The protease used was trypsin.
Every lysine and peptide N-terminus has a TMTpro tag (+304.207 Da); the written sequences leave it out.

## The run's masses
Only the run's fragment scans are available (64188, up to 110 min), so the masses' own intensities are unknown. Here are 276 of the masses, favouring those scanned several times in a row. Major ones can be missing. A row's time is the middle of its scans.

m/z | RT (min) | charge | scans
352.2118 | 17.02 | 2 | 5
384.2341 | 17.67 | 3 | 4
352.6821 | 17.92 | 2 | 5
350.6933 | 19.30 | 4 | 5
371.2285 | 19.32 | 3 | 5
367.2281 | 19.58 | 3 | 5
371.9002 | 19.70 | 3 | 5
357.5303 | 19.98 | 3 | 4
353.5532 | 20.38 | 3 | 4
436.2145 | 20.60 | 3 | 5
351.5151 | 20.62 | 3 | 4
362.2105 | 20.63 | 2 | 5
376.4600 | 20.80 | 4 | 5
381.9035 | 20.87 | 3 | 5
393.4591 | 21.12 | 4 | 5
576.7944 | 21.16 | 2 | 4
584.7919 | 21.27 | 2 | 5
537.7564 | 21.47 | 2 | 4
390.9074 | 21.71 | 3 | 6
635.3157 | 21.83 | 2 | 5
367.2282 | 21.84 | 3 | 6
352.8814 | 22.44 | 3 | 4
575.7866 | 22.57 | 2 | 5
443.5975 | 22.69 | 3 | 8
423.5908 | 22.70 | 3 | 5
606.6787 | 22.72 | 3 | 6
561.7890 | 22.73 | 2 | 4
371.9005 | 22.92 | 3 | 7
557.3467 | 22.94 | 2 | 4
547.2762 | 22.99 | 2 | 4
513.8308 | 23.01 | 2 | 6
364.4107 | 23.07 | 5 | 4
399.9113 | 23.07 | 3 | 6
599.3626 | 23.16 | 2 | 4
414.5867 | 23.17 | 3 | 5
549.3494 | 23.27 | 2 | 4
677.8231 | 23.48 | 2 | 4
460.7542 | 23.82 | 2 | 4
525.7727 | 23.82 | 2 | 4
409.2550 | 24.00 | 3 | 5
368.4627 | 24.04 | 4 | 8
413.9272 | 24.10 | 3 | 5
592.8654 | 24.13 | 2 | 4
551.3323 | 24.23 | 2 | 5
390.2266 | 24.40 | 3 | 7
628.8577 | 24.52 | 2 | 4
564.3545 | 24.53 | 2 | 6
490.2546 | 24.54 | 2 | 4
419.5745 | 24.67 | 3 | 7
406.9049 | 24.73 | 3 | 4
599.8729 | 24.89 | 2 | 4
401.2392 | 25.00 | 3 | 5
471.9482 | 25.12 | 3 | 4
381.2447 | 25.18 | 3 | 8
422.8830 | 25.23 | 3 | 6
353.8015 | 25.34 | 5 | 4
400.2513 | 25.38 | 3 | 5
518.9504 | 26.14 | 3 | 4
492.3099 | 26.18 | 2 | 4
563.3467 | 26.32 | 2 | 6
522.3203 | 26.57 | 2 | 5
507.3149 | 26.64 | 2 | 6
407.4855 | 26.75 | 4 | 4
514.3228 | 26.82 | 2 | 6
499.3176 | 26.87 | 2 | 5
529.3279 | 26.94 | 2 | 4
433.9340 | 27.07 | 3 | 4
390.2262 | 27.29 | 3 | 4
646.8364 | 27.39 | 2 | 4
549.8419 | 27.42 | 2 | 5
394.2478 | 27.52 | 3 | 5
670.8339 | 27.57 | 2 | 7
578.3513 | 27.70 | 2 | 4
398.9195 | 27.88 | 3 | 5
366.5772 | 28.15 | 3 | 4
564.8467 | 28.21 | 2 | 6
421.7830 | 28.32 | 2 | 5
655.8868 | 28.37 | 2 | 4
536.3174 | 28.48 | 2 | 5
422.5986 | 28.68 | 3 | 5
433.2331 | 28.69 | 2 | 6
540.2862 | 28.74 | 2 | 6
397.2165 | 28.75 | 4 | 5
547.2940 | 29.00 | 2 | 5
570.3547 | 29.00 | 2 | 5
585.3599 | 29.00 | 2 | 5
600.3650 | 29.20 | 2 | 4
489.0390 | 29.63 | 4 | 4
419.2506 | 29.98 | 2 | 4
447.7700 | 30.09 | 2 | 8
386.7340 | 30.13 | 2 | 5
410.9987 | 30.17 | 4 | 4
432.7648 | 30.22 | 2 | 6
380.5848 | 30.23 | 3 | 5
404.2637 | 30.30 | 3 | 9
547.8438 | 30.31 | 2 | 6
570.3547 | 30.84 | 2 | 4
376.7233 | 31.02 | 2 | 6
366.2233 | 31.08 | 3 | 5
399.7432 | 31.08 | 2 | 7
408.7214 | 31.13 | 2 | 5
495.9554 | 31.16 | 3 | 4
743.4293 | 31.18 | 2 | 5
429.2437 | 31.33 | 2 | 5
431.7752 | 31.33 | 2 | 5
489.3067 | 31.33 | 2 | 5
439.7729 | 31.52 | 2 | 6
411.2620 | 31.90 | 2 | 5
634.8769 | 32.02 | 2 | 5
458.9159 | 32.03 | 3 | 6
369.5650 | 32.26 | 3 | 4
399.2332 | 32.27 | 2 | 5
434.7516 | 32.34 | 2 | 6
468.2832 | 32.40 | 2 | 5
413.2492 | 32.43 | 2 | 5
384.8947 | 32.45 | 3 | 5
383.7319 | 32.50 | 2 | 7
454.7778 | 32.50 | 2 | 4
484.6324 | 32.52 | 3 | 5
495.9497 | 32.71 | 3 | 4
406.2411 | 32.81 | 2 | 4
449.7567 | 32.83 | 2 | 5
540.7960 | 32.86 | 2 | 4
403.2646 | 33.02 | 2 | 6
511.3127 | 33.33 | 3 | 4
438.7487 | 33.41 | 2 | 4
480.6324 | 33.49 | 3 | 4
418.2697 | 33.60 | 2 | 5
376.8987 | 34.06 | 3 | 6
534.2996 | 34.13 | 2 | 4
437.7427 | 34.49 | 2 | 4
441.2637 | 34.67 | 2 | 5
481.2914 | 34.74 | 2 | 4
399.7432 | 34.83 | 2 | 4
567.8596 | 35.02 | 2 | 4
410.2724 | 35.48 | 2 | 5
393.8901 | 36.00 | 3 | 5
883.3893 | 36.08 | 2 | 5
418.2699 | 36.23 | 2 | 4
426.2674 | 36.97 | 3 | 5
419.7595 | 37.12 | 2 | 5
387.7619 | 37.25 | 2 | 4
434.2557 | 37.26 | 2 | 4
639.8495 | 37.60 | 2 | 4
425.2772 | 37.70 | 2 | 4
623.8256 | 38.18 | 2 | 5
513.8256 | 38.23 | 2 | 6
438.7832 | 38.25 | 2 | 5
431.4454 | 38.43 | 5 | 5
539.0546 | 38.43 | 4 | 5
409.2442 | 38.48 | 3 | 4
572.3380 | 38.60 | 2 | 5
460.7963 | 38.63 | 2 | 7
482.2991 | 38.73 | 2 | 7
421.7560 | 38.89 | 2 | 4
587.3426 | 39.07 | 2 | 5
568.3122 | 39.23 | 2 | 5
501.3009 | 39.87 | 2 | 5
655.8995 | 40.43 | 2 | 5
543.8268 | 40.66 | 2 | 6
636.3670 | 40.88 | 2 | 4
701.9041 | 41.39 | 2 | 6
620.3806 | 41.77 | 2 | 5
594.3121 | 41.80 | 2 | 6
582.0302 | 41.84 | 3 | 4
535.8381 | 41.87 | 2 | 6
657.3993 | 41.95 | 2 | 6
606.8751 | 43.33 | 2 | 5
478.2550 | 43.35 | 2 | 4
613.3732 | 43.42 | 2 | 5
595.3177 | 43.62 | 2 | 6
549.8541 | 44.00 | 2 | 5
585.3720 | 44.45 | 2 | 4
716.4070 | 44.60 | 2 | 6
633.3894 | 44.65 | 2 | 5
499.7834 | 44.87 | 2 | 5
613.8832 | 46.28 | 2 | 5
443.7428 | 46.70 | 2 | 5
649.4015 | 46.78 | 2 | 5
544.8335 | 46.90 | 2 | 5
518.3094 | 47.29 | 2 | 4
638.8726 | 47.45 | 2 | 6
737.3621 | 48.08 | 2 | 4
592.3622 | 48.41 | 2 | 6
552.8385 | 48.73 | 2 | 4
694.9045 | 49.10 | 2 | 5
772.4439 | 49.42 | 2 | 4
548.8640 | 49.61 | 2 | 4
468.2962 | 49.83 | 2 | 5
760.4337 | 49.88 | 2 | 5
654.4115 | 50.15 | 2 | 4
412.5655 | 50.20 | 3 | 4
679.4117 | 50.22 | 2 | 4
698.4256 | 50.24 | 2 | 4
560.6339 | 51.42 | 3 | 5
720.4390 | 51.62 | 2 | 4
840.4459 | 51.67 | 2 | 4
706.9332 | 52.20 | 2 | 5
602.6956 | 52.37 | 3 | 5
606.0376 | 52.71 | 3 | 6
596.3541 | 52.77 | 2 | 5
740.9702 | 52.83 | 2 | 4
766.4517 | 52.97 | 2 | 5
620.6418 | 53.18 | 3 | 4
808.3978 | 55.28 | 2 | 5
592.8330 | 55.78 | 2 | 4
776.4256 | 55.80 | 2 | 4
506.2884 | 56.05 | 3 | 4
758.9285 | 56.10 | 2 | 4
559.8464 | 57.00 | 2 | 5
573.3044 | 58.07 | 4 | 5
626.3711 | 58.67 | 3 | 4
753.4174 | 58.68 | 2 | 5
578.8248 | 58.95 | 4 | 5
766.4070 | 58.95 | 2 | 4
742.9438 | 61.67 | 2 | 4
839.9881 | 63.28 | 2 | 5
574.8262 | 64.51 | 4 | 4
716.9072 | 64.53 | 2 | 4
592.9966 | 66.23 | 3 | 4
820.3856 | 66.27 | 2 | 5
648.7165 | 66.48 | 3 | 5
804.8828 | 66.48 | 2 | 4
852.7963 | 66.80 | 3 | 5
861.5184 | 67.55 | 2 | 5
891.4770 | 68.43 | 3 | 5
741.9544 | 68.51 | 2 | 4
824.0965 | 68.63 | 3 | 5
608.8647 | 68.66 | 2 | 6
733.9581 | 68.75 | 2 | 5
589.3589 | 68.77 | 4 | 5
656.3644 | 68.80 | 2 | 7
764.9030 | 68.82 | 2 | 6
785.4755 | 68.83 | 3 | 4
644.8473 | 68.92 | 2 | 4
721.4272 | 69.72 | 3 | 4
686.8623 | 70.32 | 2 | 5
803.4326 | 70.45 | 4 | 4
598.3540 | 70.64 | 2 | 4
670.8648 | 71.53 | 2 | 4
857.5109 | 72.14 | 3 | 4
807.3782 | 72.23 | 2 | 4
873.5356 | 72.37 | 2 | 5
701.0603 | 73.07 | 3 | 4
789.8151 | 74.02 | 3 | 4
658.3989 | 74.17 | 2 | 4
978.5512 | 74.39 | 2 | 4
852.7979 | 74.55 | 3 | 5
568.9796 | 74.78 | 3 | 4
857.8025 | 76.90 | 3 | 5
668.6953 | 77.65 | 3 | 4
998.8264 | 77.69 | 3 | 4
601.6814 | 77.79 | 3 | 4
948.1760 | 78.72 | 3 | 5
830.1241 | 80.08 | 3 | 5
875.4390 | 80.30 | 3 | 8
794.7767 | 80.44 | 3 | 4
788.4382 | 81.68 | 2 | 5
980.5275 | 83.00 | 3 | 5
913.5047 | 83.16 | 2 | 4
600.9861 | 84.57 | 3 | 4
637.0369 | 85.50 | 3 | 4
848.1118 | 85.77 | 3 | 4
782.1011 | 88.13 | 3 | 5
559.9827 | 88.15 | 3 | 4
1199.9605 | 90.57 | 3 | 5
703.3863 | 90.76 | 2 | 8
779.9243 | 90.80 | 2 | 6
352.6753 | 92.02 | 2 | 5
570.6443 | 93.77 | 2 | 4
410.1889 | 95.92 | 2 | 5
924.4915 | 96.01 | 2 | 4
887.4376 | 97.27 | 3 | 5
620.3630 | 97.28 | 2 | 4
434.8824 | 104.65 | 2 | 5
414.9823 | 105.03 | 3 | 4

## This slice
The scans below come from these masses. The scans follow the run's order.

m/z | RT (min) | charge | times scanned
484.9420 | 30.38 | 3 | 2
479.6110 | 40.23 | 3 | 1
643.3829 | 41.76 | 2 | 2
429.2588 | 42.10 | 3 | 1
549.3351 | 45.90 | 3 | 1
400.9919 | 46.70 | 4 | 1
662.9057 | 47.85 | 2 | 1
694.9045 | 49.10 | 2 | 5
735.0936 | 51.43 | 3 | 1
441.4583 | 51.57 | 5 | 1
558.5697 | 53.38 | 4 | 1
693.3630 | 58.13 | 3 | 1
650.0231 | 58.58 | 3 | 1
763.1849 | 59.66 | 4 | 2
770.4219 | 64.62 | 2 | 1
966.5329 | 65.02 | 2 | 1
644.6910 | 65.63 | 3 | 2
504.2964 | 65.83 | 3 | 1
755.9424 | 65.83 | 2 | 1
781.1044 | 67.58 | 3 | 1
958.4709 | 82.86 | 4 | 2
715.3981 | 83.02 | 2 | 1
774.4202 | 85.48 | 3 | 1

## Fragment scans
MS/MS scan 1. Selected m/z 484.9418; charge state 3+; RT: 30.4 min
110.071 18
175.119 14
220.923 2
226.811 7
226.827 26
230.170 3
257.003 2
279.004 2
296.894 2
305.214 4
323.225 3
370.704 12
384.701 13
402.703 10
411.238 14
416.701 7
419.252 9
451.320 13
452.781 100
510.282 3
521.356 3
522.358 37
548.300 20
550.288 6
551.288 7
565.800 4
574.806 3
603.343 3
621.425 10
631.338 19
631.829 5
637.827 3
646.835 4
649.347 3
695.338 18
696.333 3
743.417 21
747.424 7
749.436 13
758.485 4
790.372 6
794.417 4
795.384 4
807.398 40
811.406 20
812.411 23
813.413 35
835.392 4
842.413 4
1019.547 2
Fragment ions: y1 +K = 451.32 | y2 +A = 522.36 | y3 +V = 621.43 | y4 +H = 758.49 | b2 +NE = 548.30 | b3 +M(+15.99) = 695.34 | b4²⁺ +H = 416.70 | b3-CH4SO = 631.34 | Imm-H = 110.07 | tag ion = 305.21
Proposed sequence: NEM(+15.99)HVAK
Reliability: 0.99

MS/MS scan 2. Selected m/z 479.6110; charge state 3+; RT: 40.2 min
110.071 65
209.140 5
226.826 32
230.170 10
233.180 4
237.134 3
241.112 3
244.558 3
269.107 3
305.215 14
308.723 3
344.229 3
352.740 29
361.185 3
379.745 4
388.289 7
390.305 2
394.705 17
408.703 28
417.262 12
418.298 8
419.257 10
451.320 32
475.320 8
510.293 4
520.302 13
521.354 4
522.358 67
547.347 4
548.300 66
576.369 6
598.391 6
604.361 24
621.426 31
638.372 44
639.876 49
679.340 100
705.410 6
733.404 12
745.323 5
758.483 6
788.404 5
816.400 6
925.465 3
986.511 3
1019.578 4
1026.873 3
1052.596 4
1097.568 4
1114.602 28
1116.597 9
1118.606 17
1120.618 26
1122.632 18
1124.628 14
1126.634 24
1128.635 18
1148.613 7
Against scan 1, the neutral mass is about 15.99 Da lighter. Shared peaks include that scan's b2, y1, y2, y3 and y4. Shifted by that mass, divided by the ion's charge: that scan's b3 to 679.34, b4²⁺ to 408.70.
Fragment ions: y1 +K = 451.32 | y2 +A = 522.36 | y3 +V = 621.43 | y4 +H = 758.48 | y4²⁺ = 379.75 | b1 +N = 419.26 | b2 +E = 548.30 | b3 +M = 679.34 | b4 +H = 816.40 | b4²⁺ = 408.70 | b6 +VA = 986.51 | a2 = 520.30 | a4 = 788.40 | int(HV-CO) = 209.14 | int(HV) = 237.13 | int(MH-CO) = 241.11 | int(MH) = 269.11 | Imm-H = 110.07 | tag ion = 305.22
Proposed sequence: NEMHVAK
Reliability: 0.99

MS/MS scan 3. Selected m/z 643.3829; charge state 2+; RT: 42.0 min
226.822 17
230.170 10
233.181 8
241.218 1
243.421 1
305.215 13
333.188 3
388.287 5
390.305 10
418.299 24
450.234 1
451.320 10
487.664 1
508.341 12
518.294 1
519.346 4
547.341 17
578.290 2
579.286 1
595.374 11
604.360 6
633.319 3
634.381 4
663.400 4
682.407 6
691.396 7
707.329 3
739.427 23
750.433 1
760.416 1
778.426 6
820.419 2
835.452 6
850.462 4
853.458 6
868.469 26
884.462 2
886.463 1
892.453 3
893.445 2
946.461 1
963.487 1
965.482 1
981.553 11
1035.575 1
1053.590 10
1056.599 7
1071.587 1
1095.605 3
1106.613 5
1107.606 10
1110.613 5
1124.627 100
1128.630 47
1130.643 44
Fragment ions: y1 +K = 451.32 | y2 +G = 508.34 | y3 +S = 595.37 | y4 +S = 682.41 | y5 +G = 739.43 | y6 +E = 868.47 | b1 +L = 418.30 | b2 +E = 547.34 | b3 +G = 604.36 | b4 +S = 691.40 | b5 +S = 778.43 | b6 +G = 835.45 | y6-H2O = 850.46 | b5-H2O = 760.42 | a1 = 390.31 | a2 = 519.35 | a4 = 663.40 | a5 = 750.43 | precursor-H2O²⁺ = 634.38 | tag ion = 305.22
Proposed sequence: LEGSSGK
Reliability: 0.99

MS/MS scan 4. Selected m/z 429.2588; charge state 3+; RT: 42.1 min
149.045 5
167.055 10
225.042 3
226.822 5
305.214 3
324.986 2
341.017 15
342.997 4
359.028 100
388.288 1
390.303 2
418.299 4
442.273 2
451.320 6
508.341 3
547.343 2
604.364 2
The same neutral mass as scan 3, in a different charge state and at about the same time. Recurring here: that scan's b1, b2, b3, y1 and y2.
Fragment ions: y1 +K = 451.32 | y2 +G = 508.34 | b1 +L = 418.30 | b2 +E = 547.34 | b3 +G = 604.36 | a1 = 390.30 | tag ion = 305.21
Proposed sequence: LEGSSGK
Reliability: 0.90

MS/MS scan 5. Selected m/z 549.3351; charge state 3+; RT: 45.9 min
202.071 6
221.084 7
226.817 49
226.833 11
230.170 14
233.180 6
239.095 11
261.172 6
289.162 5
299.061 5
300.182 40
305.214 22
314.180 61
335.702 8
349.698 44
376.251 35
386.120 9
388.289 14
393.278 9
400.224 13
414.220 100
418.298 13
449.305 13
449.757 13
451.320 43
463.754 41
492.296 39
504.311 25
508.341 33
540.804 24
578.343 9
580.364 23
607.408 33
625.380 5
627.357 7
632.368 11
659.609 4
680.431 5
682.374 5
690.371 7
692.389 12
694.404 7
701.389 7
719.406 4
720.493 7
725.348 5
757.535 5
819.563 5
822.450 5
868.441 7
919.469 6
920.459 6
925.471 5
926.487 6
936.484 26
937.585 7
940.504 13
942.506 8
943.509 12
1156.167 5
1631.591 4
Fragment ions: y1 +K = 451.32 | y2 +G = 508.34 | y3 +V = 607.41 | y4 +I = 720.49 | y5 +V = 819.56 | b3 +QGH = 627.36 | b3²⁺ = 314.18 | b4²⁺ +A = 349.70 | b5²⁺ +E = 414.22 | b6²⁺ +V = 463.75 | tag ion = 305.21
Proposed sequence: QGHAEVIVGK
Reliability: 0.99

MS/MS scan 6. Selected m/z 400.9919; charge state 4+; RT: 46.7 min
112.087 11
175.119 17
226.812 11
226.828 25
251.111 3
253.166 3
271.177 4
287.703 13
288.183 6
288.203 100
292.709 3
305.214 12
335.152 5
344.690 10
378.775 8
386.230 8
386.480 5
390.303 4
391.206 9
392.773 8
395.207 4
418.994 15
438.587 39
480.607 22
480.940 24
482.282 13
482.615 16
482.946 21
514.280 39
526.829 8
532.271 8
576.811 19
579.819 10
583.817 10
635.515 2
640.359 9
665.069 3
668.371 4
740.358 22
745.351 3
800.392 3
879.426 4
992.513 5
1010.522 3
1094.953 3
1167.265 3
Fragment ions: y1 +R = 175.12 | y2 +L = 288.20 | y4 +ED = 532.27 | y5²⁺ +R = 344.69 | y8²⁺ +PLE = 514.28 | b2²⁺ +LR = 287.70 | b4²⁺ +PL = 392.77 | b8³⁺ = 438.59 | y2-NH3 = 271.18 | y6-NH3 = 800.39 | y8-NH3 = 1010.52 | y9-NH3²⁺ = 583.82 | b6-NH3²⁺ = 526.83 | a1 = 390.30 | int(PLERED) = 740.36 | Imm-R-NH3 = 112.09 | tag ion = 305.21
Proposed sequence: LRPLEREDLR
Reliability: 0.99

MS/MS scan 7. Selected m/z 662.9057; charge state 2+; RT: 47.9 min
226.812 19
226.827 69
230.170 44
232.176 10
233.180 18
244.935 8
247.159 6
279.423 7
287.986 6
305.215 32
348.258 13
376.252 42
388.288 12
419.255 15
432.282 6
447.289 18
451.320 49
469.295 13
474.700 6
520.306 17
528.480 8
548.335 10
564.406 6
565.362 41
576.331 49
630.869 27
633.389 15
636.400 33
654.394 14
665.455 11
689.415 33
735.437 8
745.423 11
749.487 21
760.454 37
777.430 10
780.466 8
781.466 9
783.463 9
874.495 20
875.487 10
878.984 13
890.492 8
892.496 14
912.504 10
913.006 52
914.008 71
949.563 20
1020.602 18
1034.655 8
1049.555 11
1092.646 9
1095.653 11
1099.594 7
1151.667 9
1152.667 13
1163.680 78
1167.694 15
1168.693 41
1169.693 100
Fragment ions: y1 +K = 451.32 | y2 +N = 565.36 | y3 +A = 636.40 | y4 +L = 749.49 | y6 +AE = 949.56 | b1 +A = 376.25 | b2 +A = 447.29 | b3 +E = 576.33 | b4 +L = 689.42 | b5 +A = 760.45 | b6 +N = 874.50 | a1 = 348.26 | a3 = 548.34 | precursor-NH3²⁺ = 654.39 | tag ion = 305.22
Proposed sequence: AAELANK
Reliability: 0.90

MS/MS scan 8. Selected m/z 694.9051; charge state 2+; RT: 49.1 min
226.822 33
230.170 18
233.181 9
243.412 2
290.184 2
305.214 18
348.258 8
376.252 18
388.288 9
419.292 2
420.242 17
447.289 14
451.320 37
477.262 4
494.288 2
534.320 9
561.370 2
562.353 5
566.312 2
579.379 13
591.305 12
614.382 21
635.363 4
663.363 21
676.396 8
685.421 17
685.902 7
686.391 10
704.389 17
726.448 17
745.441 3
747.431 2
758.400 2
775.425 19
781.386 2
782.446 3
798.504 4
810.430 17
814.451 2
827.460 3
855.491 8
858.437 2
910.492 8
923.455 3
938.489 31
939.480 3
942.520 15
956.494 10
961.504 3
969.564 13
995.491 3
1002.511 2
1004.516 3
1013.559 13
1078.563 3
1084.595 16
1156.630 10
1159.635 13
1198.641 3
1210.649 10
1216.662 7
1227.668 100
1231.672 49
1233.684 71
Fragment ions: y1 +K = 451.32 | y2 +Q = 579.38 | y3 +F = 726.45 | y4 +E = 855.49 | y5 +S = 942.52 | y6 +A = 1013.56 | b1 +A = 376.25 | b2 +A = 447.29 | b3 +S = 534.32 | b4 +E = 663.36 | b5 +F = 810.43 | b6 +Q = 938.49 | y2-H2O = 561.37 | y2-NH3 = 562.35 | a1 = 348.26 | a2 = 419.29 | a6 = 910.49 | precursor-H2O²⁺ = 685.90 | precursor-NH3²⁺ = 686.39 | tag ion = 305.21
Proposed sequence: AASEFQK
Reliability: 0.99

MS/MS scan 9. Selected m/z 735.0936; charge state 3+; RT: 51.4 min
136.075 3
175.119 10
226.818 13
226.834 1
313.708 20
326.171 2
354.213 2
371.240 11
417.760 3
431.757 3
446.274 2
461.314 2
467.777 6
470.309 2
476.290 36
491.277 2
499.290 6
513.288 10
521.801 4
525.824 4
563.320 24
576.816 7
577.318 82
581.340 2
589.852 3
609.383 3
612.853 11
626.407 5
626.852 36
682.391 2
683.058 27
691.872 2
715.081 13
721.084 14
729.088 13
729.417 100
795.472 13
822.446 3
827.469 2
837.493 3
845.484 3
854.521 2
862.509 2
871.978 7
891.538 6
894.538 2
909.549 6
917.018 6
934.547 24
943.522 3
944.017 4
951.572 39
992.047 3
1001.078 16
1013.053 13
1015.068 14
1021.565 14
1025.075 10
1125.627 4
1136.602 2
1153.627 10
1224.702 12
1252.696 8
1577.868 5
Fragment ions: y1 +R = 175.12 | y3 +PV = 371.24 | y5 +VR = 626.41 | y5²⁺ = 313.71 | y7 +VE = 854.52 | y8 +P = 951.57 | y8²⁺ = 476.29 | y9²⁺ +V = 525.82 | y10²⁺ +Q = 589.85 | y15²⁺ = 822.45 | y16²⁺ +V = 871.98 | b1 +R = 461.31 | b6 = 862.51 | b6²⁺ = 431.76 | b7²⁺ +Y = 513.29 | b8 +Q = 1153.63 | b8²⁺ = 577.32 | b9 +V = 1252.70 | b9²⁺ = 626.85 | b12 +PVE = 1577.87 | b14²⁺ +VR = 917.02 | y3-NH3 = 354.21 | y5-NH3 = 609.38 | y7-NH3 = 837.49 | y8-NH3 = 934.55 | y8-NH3²⁺ = 467.78 | y10-NH3²⁺ = 581.34 | b6-NH3 = 845.48 | b8-NH3 = 1136.60 | a8 = 1125.63 | a9 = 1224.70 | precursor-H2O³⁺ = 729.09 | precursor-NH3³⁺ = 729.42 | int(PVE) = 326.17 | Imm-Y = 136.08
Proposed sequence: RVGGSTYQVPVEVRPVR
Reliability: 0.99

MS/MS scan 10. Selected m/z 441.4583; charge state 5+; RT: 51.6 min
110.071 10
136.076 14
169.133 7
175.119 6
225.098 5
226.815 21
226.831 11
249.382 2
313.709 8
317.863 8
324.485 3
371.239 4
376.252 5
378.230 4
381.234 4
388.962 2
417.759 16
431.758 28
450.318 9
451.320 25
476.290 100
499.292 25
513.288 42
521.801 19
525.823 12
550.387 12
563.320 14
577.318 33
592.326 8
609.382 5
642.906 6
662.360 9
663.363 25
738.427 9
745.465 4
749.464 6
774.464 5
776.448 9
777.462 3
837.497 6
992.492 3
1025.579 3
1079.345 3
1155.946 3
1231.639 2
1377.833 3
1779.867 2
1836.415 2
Same neutral mass as scan 9, at another charge and at about the same time. Shared peaks include that scan's b6²⁺, b7²⁺, b8²⁺, y1, y3, y5²⁺, y8²⁺ and y9²⁺.
Fragment ions: y1 +R = 175.12 | y3 +PV = 371.24 | y5²⁺ +VR = 313.71 | y6²⁺ +E = 378.23 | y8²⁺ +PV = 476.29 | y8³⁺ = 317.86 | y9²⁺ +V = 525.82 | b5²⁺ = 381.23 | b6²⁺ +T = 431.76 | b7 +Y = 1025.58 | b7²⁺ = 513.29 | b8²⁺ +Q = 577.32 | y5-NH3 = 609.38 | y6-NH3 = 738.43 | y7-NH3 = 837.50 | Imm-Y = 136.08
Proposed sequence: RVGGSTYQVPVEVRPVR
Reliability: 0.99

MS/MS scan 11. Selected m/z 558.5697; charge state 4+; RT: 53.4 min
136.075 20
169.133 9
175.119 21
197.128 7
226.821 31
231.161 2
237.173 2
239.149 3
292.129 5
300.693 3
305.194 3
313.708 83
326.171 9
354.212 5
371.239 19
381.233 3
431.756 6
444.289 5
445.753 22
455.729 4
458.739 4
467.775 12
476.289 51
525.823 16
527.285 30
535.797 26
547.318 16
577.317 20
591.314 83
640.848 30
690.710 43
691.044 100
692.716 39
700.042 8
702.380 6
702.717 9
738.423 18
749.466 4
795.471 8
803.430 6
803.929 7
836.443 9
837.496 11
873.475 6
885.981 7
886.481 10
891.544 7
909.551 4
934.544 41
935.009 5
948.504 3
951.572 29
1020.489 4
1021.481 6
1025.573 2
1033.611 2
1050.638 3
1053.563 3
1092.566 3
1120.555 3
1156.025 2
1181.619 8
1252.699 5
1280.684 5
Compared with scan 9, the neutral mass is about 27.99 Da heavier. Recurring here: scan 9's y1, y3, y5²⁺, y8, y8²⁺ and y9²⁺. Shifted by that mass, divided by the ion's charge: that scan's b6²⁺ to 445.75, b7²⁺ to 527.29, b8 to 1181.62, b8²⁺ to 591.31, b9 to 1280.68.
Fragment ions: y1 +R = 175.12 | y3 +PV = 371.24 | y5²⁺ +VR = 313.71 | y8 +PVE = 951.57 | y8²⁺ = 476.29 | y9 +V = 1050.64 | y9²⁺ = 525.82 | y15²⁺ = 836.44 | y16²⁺ +V = 885.98 | b1²⁺ +R = 231.16 | b5²⁺ = 381.23 | b6²⁺ +T(+27.99) = 445.75 | b7 +Y = 1053.56 | b7²⁺ = 527.29 | b8 +Q = 1181.62 | b8²⁺ = 591.31 | b9 +V = 1280.68 | b9²⁺ = 640.85 | b12²⁺ +PVE = 803.43 | y3-NH3 = 354.21 | y5-NH3²⁺ = 305.19 | y6-NH3 = 738.42 | y7-NH3 = 837.50 | y8-NH3 = 934.54 | y8-NH3²⁺ = 467.78 | y9-NH3 = 1033.61 | b3-NH3²⁺ = 300.69 | b6-NH3 = 873.48 | a7 = 1025.57 | a9 = 1252.70 | int(VP-CO) = 169.13 | int(VP) = 197.13 | int(YQ) = 292.13 | int(PVE) = 326.17 | Imm-Y = 136.08 | b12²⁺ 13C = 803.93 | y16²⁺ 13C = 886.48
Proposed sequence: RVGGST(+27.99)YQVPVEVRPVR
Reliability: 0.65
Also possible: RVGGS(+27.99)TYQVPVEVRPVR [0.20]

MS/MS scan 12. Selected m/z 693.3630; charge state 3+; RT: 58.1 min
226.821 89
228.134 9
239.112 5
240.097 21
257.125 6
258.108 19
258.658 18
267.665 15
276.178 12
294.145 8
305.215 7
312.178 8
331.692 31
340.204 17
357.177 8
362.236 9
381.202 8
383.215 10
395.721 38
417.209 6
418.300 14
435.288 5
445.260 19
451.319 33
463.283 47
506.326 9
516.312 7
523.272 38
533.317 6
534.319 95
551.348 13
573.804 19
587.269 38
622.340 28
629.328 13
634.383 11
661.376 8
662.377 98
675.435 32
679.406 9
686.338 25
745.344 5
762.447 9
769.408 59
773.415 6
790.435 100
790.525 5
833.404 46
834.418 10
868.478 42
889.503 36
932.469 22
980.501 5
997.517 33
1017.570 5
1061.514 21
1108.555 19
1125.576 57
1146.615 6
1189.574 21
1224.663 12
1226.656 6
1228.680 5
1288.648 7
Fragment ions: y2 +HR = 312.18 | y3 +A = 383.22 | y5 +GM(+15.99) = 587.27 | y6 +V = 686.34 | y7 +F = 833.40 | y7²⁺ = 417.21 | y8 +V = 932.47 | y9 +E = 1061.51 | y10 +Q = 1189.57 | y11 +V = 1288.65 | b1 +G = 362.24 | b2 +T = 463.28 | b3 +A = 534.32 | b4 +Q = 662.38 | b5 +Q = 790.44 | b6 +V = 889.50 | b7 +Q = 1017.57 | b8 +E = 1146.62 | y5-CH4SO = 523.27 | y6-CH4SO = 622.34 | y7-CH4SO = 769.41 | y8-CH4SO = 868.48 | y9-CH4SO = 997.52 | y10-CH4SO = 1125.58 | b3-H2O = 516.31 | b5-NH3 = 773.42 | a2 = 435.29 | a3 = 506.33 | a4 = 634.38 | int(QV) = 228.13 | int(QE-H2O) = 240.10 | int(QQ) = 257.13 | int(QE) = 258.11 | int(VQE) = 357.18 | tag ion = 305.22
Proposed sequence: GTAQQVQEVFVGM(+15.99)AHR
Reliability: 0.99

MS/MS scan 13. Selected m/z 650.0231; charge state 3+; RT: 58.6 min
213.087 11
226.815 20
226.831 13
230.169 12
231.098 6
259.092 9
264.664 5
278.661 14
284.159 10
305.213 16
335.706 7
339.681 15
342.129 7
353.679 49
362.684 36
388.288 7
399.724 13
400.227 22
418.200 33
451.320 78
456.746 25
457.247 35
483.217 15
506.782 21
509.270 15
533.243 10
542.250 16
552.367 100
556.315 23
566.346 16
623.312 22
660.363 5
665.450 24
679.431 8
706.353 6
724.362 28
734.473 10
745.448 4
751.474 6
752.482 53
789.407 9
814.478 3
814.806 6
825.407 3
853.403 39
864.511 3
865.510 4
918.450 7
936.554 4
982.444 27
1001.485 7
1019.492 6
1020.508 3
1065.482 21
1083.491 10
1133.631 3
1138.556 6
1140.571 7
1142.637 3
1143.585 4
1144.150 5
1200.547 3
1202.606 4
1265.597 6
Fragment ions: y1 +K = 451.32 | y2 +T = 552.37 | y3 +L = 665.45 | y4 +S = 752.48 | b2 +GM(+15.99) = 509.27 | b3 +N = 623.31 | b4 +T = 724.36 | b5 +E = 853.40 | b6 +E = 982.44 | b7 +T = 1083.49 | y4-H2O = 734.47 | b4-CH4SO = 660.36 | b4-H2O = 706.35 | b5-CH4SO = 789.41 | b6-CH4SO = 918.45 | b7-CH4SO = 1019.49 | b7-H2O = 1065.48 | b9-H2O = 1265.60 | a5 = 825.41 | int(TE-H2O) = 213.09 | int(TE) = 231.10 | int(EE) = 259.09 | tag ion = 305.21
Proposed sequence: GM(+15.99)NTEETLSLTK
Reliability: 0.99

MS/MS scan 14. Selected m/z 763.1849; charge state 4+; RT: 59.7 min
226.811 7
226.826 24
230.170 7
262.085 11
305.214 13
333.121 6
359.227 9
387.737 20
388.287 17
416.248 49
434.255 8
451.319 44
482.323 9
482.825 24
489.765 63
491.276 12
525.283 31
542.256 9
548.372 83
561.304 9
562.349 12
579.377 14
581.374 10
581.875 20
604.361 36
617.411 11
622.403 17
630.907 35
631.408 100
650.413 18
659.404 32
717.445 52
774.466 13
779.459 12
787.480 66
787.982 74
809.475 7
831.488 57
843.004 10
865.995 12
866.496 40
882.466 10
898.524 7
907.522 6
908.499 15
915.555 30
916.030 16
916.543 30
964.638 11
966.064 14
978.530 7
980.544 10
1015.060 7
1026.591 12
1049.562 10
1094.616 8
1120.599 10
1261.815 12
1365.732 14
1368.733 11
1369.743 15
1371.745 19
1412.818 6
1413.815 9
Fragment ions: y1 +K = 451.32 | y2 +P = 548.37 | y6 = 915.56 | y9²⁺ +PEK = 787.48 | y11²⁺ +EQ = 916.03 | b2 +GE = 491.28 | b3 +I = 604.36 | b4 +L = 717.45 | b5 +G = 774.47 | b6 +G = 831.49 | b7 +M(+15.99) = 978.53 | b8 +A = 1049.56 | b9 +A = 1120.60 | y3-NH3 = 659.40 | y6-NH3 = 898.52 | y10-NH3²⁺ = 843.00 | y11-NH3²⁺ = 907.52 | int(GGM(+15.99)) = 262.09 | int(GGM(+15.99)A) = 333.12 | tag ion = 305.21 | y9²⁺ 13C = 787.98
Proposed sequence: GEILGGM(+15.99)AAVEQPEKPAAQPK
Reliability: 0.99

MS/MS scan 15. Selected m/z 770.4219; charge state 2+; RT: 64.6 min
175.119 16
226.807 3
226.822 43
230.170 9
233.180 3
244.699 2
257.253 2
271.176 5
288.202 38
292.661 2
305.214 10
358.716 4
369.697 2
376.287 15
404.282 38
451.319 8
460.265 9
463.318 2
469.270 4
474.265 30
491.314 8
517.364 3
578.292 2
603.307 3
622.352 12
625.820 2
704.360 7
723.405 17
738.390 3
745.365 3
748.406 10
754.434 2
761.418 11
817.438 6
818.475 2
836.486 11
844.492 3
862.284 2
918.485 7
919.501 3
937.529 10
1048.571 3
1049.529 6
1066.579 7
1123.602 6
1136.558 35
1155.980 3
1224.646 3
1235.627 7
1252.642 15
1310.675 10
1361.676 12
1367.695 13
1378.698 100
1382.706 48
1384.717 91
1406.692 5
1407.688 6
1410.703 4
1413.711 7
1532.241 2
Fragment ions: y1 +R = 175.12 | y2 +I = 288.20 | y4 +GE = 474.27 | y5 +E = 603.31 | y6 +T = 704.36 | y7 +L = 817.44 | y8 +T = 918.49 | y9 +M = 1049.53 | y10 +S = 1136.56 | b1 +V = 404.28 | b2 +S = 491.31 | b3 +M = 622.35 | b4 +T = 723.41 | b5 +L = 836.49 | b6 +T = 937.53 | b7 +E = 1066.58 | b8 +G = 1123.60 | b9 +E = 1252.64 | y2-NH3 = 271.18 | b5-H2O = 818.48 | b7-H2O = 1048.57 | a1 = 376.29 | a2 = 463.32 | a9 = 1224.65 | precursor-H2O²⁺ = 761.42 | tag ion = 305.21
Proposed sequence: VSMTLTEGEIR
Reliability: 0.99

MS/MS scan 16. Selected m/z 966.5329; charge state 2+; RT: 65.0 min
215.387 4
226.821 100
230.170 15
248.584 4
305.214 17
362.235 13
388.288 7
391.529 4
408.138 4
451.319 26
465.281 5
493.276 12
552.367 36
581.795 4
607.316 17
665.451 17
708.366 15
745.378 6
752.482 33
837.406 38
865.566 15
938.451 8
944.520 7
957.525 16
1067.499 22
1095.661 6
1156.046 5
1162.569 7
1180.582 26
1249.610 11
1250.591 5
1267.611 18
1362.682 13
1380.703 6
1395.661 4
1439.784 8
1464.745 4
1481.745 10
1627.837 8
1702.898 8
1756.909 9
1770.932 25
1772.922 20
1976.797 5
Relative to scan 13, the neutral mass is about 16.00 Da lighter. Recurring here: that scan's y1, y2, y3 and y4. Shifted by that mass: scan 13's b2 to 493.28, b3 to 607.32, b4 to 708.37, b5 to 837.41, b7 to 1067.50.
Fragment ions: y1 +K = 451.32 | y2 +T = 552.37 | y3 +L = 665.45 | y4 +S = 752.48 | y5 +L = 865.57 | y7 +ET = 1095.66 | y10 +NTE = 1439.78 | b1 +G = 362.24 | b2 +M = 493.28 | b3 +N = 607.32 | b4 +T = 708.37 | b5 +E = 837.41 | b7 +ET = 1067.50 | b8 +L = 1180.58 | b9 +S = 1267.61 | b10 +L = 1380.70 | b11 +T = 1481.75 | b8-H2O = 1162.57 | b9-H2O = 1249.61 | b9-NH3 = 1250.59 | b10-H2O = 1362.68 | a2 = 465.28 | precursor-H2O²⁺ = 957.53 | tag ion = 305.21
Proposed sequence: GMNTEETLSLTK
Reliability: 0.99

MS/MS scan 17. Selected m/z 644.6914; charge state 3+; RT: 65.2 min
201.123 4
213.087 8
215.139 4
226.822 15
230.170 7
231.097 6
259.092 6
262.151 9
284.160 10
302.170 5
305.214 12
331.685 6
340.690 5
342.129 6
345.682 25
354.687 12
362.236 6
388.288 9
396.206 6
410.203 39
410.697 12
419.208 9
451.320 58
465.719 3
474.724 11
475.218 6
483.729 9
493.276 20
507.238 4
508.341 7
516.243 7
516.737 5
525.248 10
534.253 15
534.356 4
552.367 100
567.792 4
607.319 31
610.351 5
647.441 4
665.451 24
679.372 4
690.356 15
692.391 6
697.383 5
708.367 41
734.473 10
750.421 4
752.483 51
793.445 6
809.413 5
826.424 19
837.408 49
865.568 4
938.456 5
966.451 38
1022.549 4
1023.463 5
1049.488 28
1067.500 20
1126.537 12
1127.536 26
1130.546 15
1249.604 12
Same neutral mass as scan 16, at another charge and at about the same time. Shared peaks include that scan's b4, b5, b7, y1, y2, y3, y4 and y5.
Fragment ions: y1 +K = 451.32 | y2 +T = 552.37 | y3 +L = 665.45 | y4 +S = 752.48 | y5 +L = 865.57 | b1 +G = 362.24 | b2 +M = 493.28 | b3 +N = 607.32 | b4 +T = 708.37 | b5 +E = 837.41 | b6 +E = 966.45 | b7 +T = 1067.50 | y2-H2O = 534.36 | y3-H2O = 647.44 | y4-H2O = 734.47 | b4-H2O = 690.36 | b7-H2O = 1049.49 | b9-H2O = 1249.60 | a5 = 809.41 | a6 = 938.46 | int(LS) = 201.12 | int(TE-H2O) = 213.09 | int(TL) = 215.14 | int(TE) = 231.10 | int(EE) = 259.09 | int(TLS-H2O) = 284.16 | int(TLS) = 302.17 | tag ion = 305.21
Proposed sequence: GMNTEETLSLTK
Reliability: 0.99

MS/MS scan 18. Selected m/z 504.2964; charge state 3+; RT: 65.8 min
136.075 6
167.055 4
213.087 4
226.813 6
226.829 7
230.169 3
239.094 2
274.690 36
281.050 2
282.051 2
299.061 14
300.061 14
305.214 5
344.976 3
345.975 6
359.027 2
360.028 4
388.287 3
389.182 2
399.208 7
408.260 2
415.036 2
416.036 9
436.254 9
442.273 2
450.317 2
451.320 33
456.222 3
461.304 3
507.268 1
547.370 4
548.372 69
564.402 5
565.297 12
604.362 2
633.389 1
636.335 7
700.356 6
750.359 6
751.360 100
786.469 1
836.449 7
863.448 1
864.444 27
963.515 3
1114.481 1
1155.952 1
Fragment ions: y1 +K = 451.32 | y2 +P = 548.37 | y2²⁺ = 274.69 | b1 +M = 436.25 | b2 +E = 565.30 | b3 +A = 636.34 | b4 +D = 751.36 | b5 +L = 864.44 | b6 +V = 963.52 | a1 = 408.26 | a5 = 836.45 | tag ion = 305.21
Proposed sequence: MEADLVPK
Reliability: 0.99

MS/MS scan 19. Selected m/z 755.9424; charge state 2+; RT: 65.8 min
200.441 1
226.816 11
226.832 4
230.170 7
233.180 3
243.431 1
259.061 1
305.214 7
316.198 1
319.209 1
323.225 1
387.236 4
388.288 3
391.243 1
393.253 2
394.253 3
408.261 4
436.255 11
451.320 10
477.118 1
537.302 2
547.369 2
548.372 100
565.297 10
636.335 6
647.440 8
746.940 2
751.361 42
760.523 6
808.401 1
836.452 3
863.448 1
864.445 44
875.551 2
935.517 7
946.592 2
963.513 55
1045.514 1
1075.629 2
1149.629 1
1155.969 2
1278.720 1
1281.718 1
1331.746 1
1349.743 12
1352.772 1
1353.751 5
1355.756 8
Same neutral mass as scan 18, in a different charge state and at about the same time. The peaks in common include scan 18's b1, b2, b3, b4, b5, b6, y1 and y2.
Fragment ions: y1 +K = 451.32 | y2 +P = 548.37 | y3 +V = 647.44 | y4 +L = 760.52 | y5 +D = 875.55 | y6 +A = 946.59 | y7 +E = 1075.63 | b1 +M = 436.26 | b2 +E = 565.30 | b3 +A = 636.34 | b4 +D = 751.36 | b5 +L = 864.45 | b6 +V = 963.51 | a1 = 408.26 | a2 = 537.30 | a5 = 836.45 | a6 = 935.52 | precursor-H2O²⁺ = 746.94 | tag ion = 305.21
Proposed sequence: MEADLVPK
Reliability: 0.99

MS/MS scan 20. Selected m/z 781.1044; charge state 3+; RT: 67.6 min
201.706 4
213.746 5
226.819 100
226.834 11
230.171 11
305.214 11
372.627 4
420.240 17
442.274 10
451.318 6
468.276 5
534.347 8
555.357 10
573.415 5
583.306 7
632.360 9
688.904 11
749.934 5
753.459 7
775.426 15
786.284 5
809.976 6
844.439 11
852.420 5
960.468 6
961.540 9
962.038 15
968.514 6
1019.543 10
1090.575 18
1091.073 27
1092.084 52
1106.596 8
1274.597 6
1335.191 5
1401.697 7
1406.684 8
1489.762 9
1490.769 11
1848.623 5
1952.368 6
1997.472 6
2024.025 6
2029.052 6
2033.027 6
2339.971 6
Fragment ions: y7 = 852.42 | y13 = 1489.76 | y14²⁺ +K = 961.54 | b1 +D = 420.24 | b6²⁺ = 632.36 | b7²⁺ +I = 688.90 | b9²⁺ +LE = 809.98 | precursor-NH3³⁺ = 775.43 | tag ion = 305.21 | y14²⁺ 13C = 962.04 | y13 13C = 1490.77
Proposed sequence: DKPNAEILEQVAYSR
Reliability: 0.80

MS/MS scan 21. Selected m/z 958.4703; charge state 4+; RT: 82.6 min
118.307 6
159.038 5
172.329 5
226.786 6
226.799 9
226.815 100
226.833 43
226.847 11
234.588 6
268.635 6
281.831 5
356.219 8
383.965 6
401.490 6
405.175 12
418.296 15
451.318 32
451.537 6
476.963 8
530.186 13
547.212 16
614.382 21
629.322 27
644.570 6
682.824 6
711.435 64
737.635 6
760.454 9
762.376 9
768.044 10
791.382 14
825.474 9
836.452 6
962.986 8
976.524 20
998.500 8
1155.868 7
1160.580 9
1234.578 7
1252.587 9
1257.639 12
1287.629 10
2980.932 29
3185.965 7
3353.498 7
Fragment ions: y1 +K = 451.32 | y2 +Y = 614.38 | y3 +P = 711.44 | y3²⁺ = 356.22 | y4 +N = 825.47 | y7 +N(+0.98)GY = 1160.58 | y8 +P = 1257.64 | y8²⁺ = 629.32 | b1 +I = 418.30 | b4 +LND = 760.45 | b6 +SE = 976.52 | b14²⁺ = 962.99 | b15²⁺ +A = 998.50 | b19³⁺ = 791.38 | int(PN(+0.98)GYN) = 547.21
Proposed sequence: ILNDSEIIDFADHHAGTM(+15.99)AMAPN(+0.98)GYNPYK
Reliability: 0.90

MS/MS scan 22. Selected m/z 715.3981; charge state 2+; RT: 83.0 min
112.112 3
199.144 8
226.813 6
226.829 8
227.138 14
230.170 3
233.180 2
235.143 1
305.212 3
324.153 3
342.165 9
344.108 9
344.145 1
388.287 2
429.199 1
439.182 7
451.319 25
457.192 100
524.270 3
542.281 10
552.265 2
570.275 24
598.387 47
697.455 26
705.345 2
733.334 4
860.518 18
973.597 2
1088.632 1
Fragment ions: nothing assigned
Proposed sequence: no peptide assigned

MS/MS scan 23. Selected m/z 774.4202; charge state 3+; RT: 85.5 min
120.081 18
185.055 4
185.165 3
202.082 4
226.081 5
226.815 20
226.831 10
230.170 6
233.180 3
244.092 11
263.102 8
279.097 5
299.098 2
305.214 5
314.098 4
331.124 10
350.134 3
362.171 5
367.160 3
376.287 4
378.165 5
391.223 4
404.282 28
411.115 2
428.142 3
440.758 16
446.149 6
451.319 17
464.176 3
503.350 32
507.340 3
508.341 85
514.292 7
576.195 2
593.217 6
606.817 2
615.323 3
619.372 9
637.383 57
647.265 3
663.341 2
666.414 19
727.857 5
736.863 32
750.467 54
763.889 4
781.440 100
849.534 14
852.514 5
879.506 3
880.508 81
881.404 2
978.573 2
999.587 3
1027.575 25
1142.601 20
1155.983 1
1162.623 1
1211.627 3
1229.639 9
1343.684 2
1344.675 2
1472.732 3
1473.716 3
Fragment ions: y1 +K = 451.32 | y2 +G = 508.34 | y3 +E = 637.38 | y4 +L = 750.47 | y5 +V = 849.53 | y6 +E = 978.57 | b1 +V = 404.28 | b2 +V = 503.35 | b3 +Y = 666.41 | b4 +D = 781.44 | b5 +V = 880.51 | b6 +F = 1027.58 | b7 +D = 1142.60 | b8 +S = 1229.64 | b9 +N = 1343.68 | b10 +E = 1472.73 | y3-H2O = 619.37 | y8-NH3 = 1162.62 | b8-H2O = 1211.63 | a1 = 376.29 | a5 = 852.51 | a6 = 999.59 | int(SN) = 202.08 | int(NE-H2O) = 226.08 | int(NE) = 244.09 | int(FD) = 263.10 | int(YD) = 279.10 | int(SNE) = 331.12 | int(FDS) = 350.13 | int(DVF) = 362.17 | int(VYD) = 378.17 | int(DSNE) = 446.15 | int(FDSN) = 464.18 | Imm-F = 120.08 | tag ion = 305.21
Proposed sequence: VVYDVFDSNEVLEGK
Reliability: 0.99

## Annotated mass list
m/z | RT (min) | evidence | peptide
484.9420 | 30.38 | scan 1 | NEM(+15.99)HVAK
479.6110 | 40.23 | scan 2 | NEMHVAK
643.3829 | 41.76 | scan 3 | LEGSSGK
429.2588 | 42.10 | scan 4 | LEGSSGK
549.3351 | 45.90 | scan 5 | QGHAEVIVGK
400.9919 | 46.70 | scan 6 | LRPLEREDLR
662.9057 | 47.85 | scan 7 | AAELANK
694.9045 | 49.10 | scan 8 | AASEFQK
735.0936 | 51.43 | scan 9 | RVGGSTYQVPVEVRPVR
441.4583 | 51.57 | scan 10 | RVGGSTYQVPVEVRPVR
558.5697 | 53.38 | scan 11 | RVGGST(+27.99)YQVPVEVRPVR (site uncertain)
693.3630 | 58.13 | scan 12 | GTAQQVQEVFVGM(+15.99)AHR
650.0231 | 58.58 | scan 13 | GM(+15.99)NTEETLSLTK
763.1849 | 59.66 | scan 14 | GEILGGM(+15.99)AAVEQPEKPAAQPK
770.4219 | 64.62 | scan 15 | VSMTLTEGEIR
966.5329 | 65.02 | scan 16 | GMNTEETLSLTK
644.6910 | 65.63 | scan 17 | GMNTEETLSLTK
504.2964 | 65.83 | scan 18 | MEADLVPK
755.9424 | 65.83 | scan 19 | MEADLVPK
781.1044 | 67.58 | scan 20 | DKPNAEILEQVAYSR (uncertain)
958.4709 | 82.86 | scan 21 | ILNDSEIIDFADHHAGTM(+15.99)AMAPN(+0.98)GYNPYK
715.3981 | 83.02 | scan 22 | not assigned
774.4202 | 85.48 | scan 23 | VVYDVFDSNEVLEGK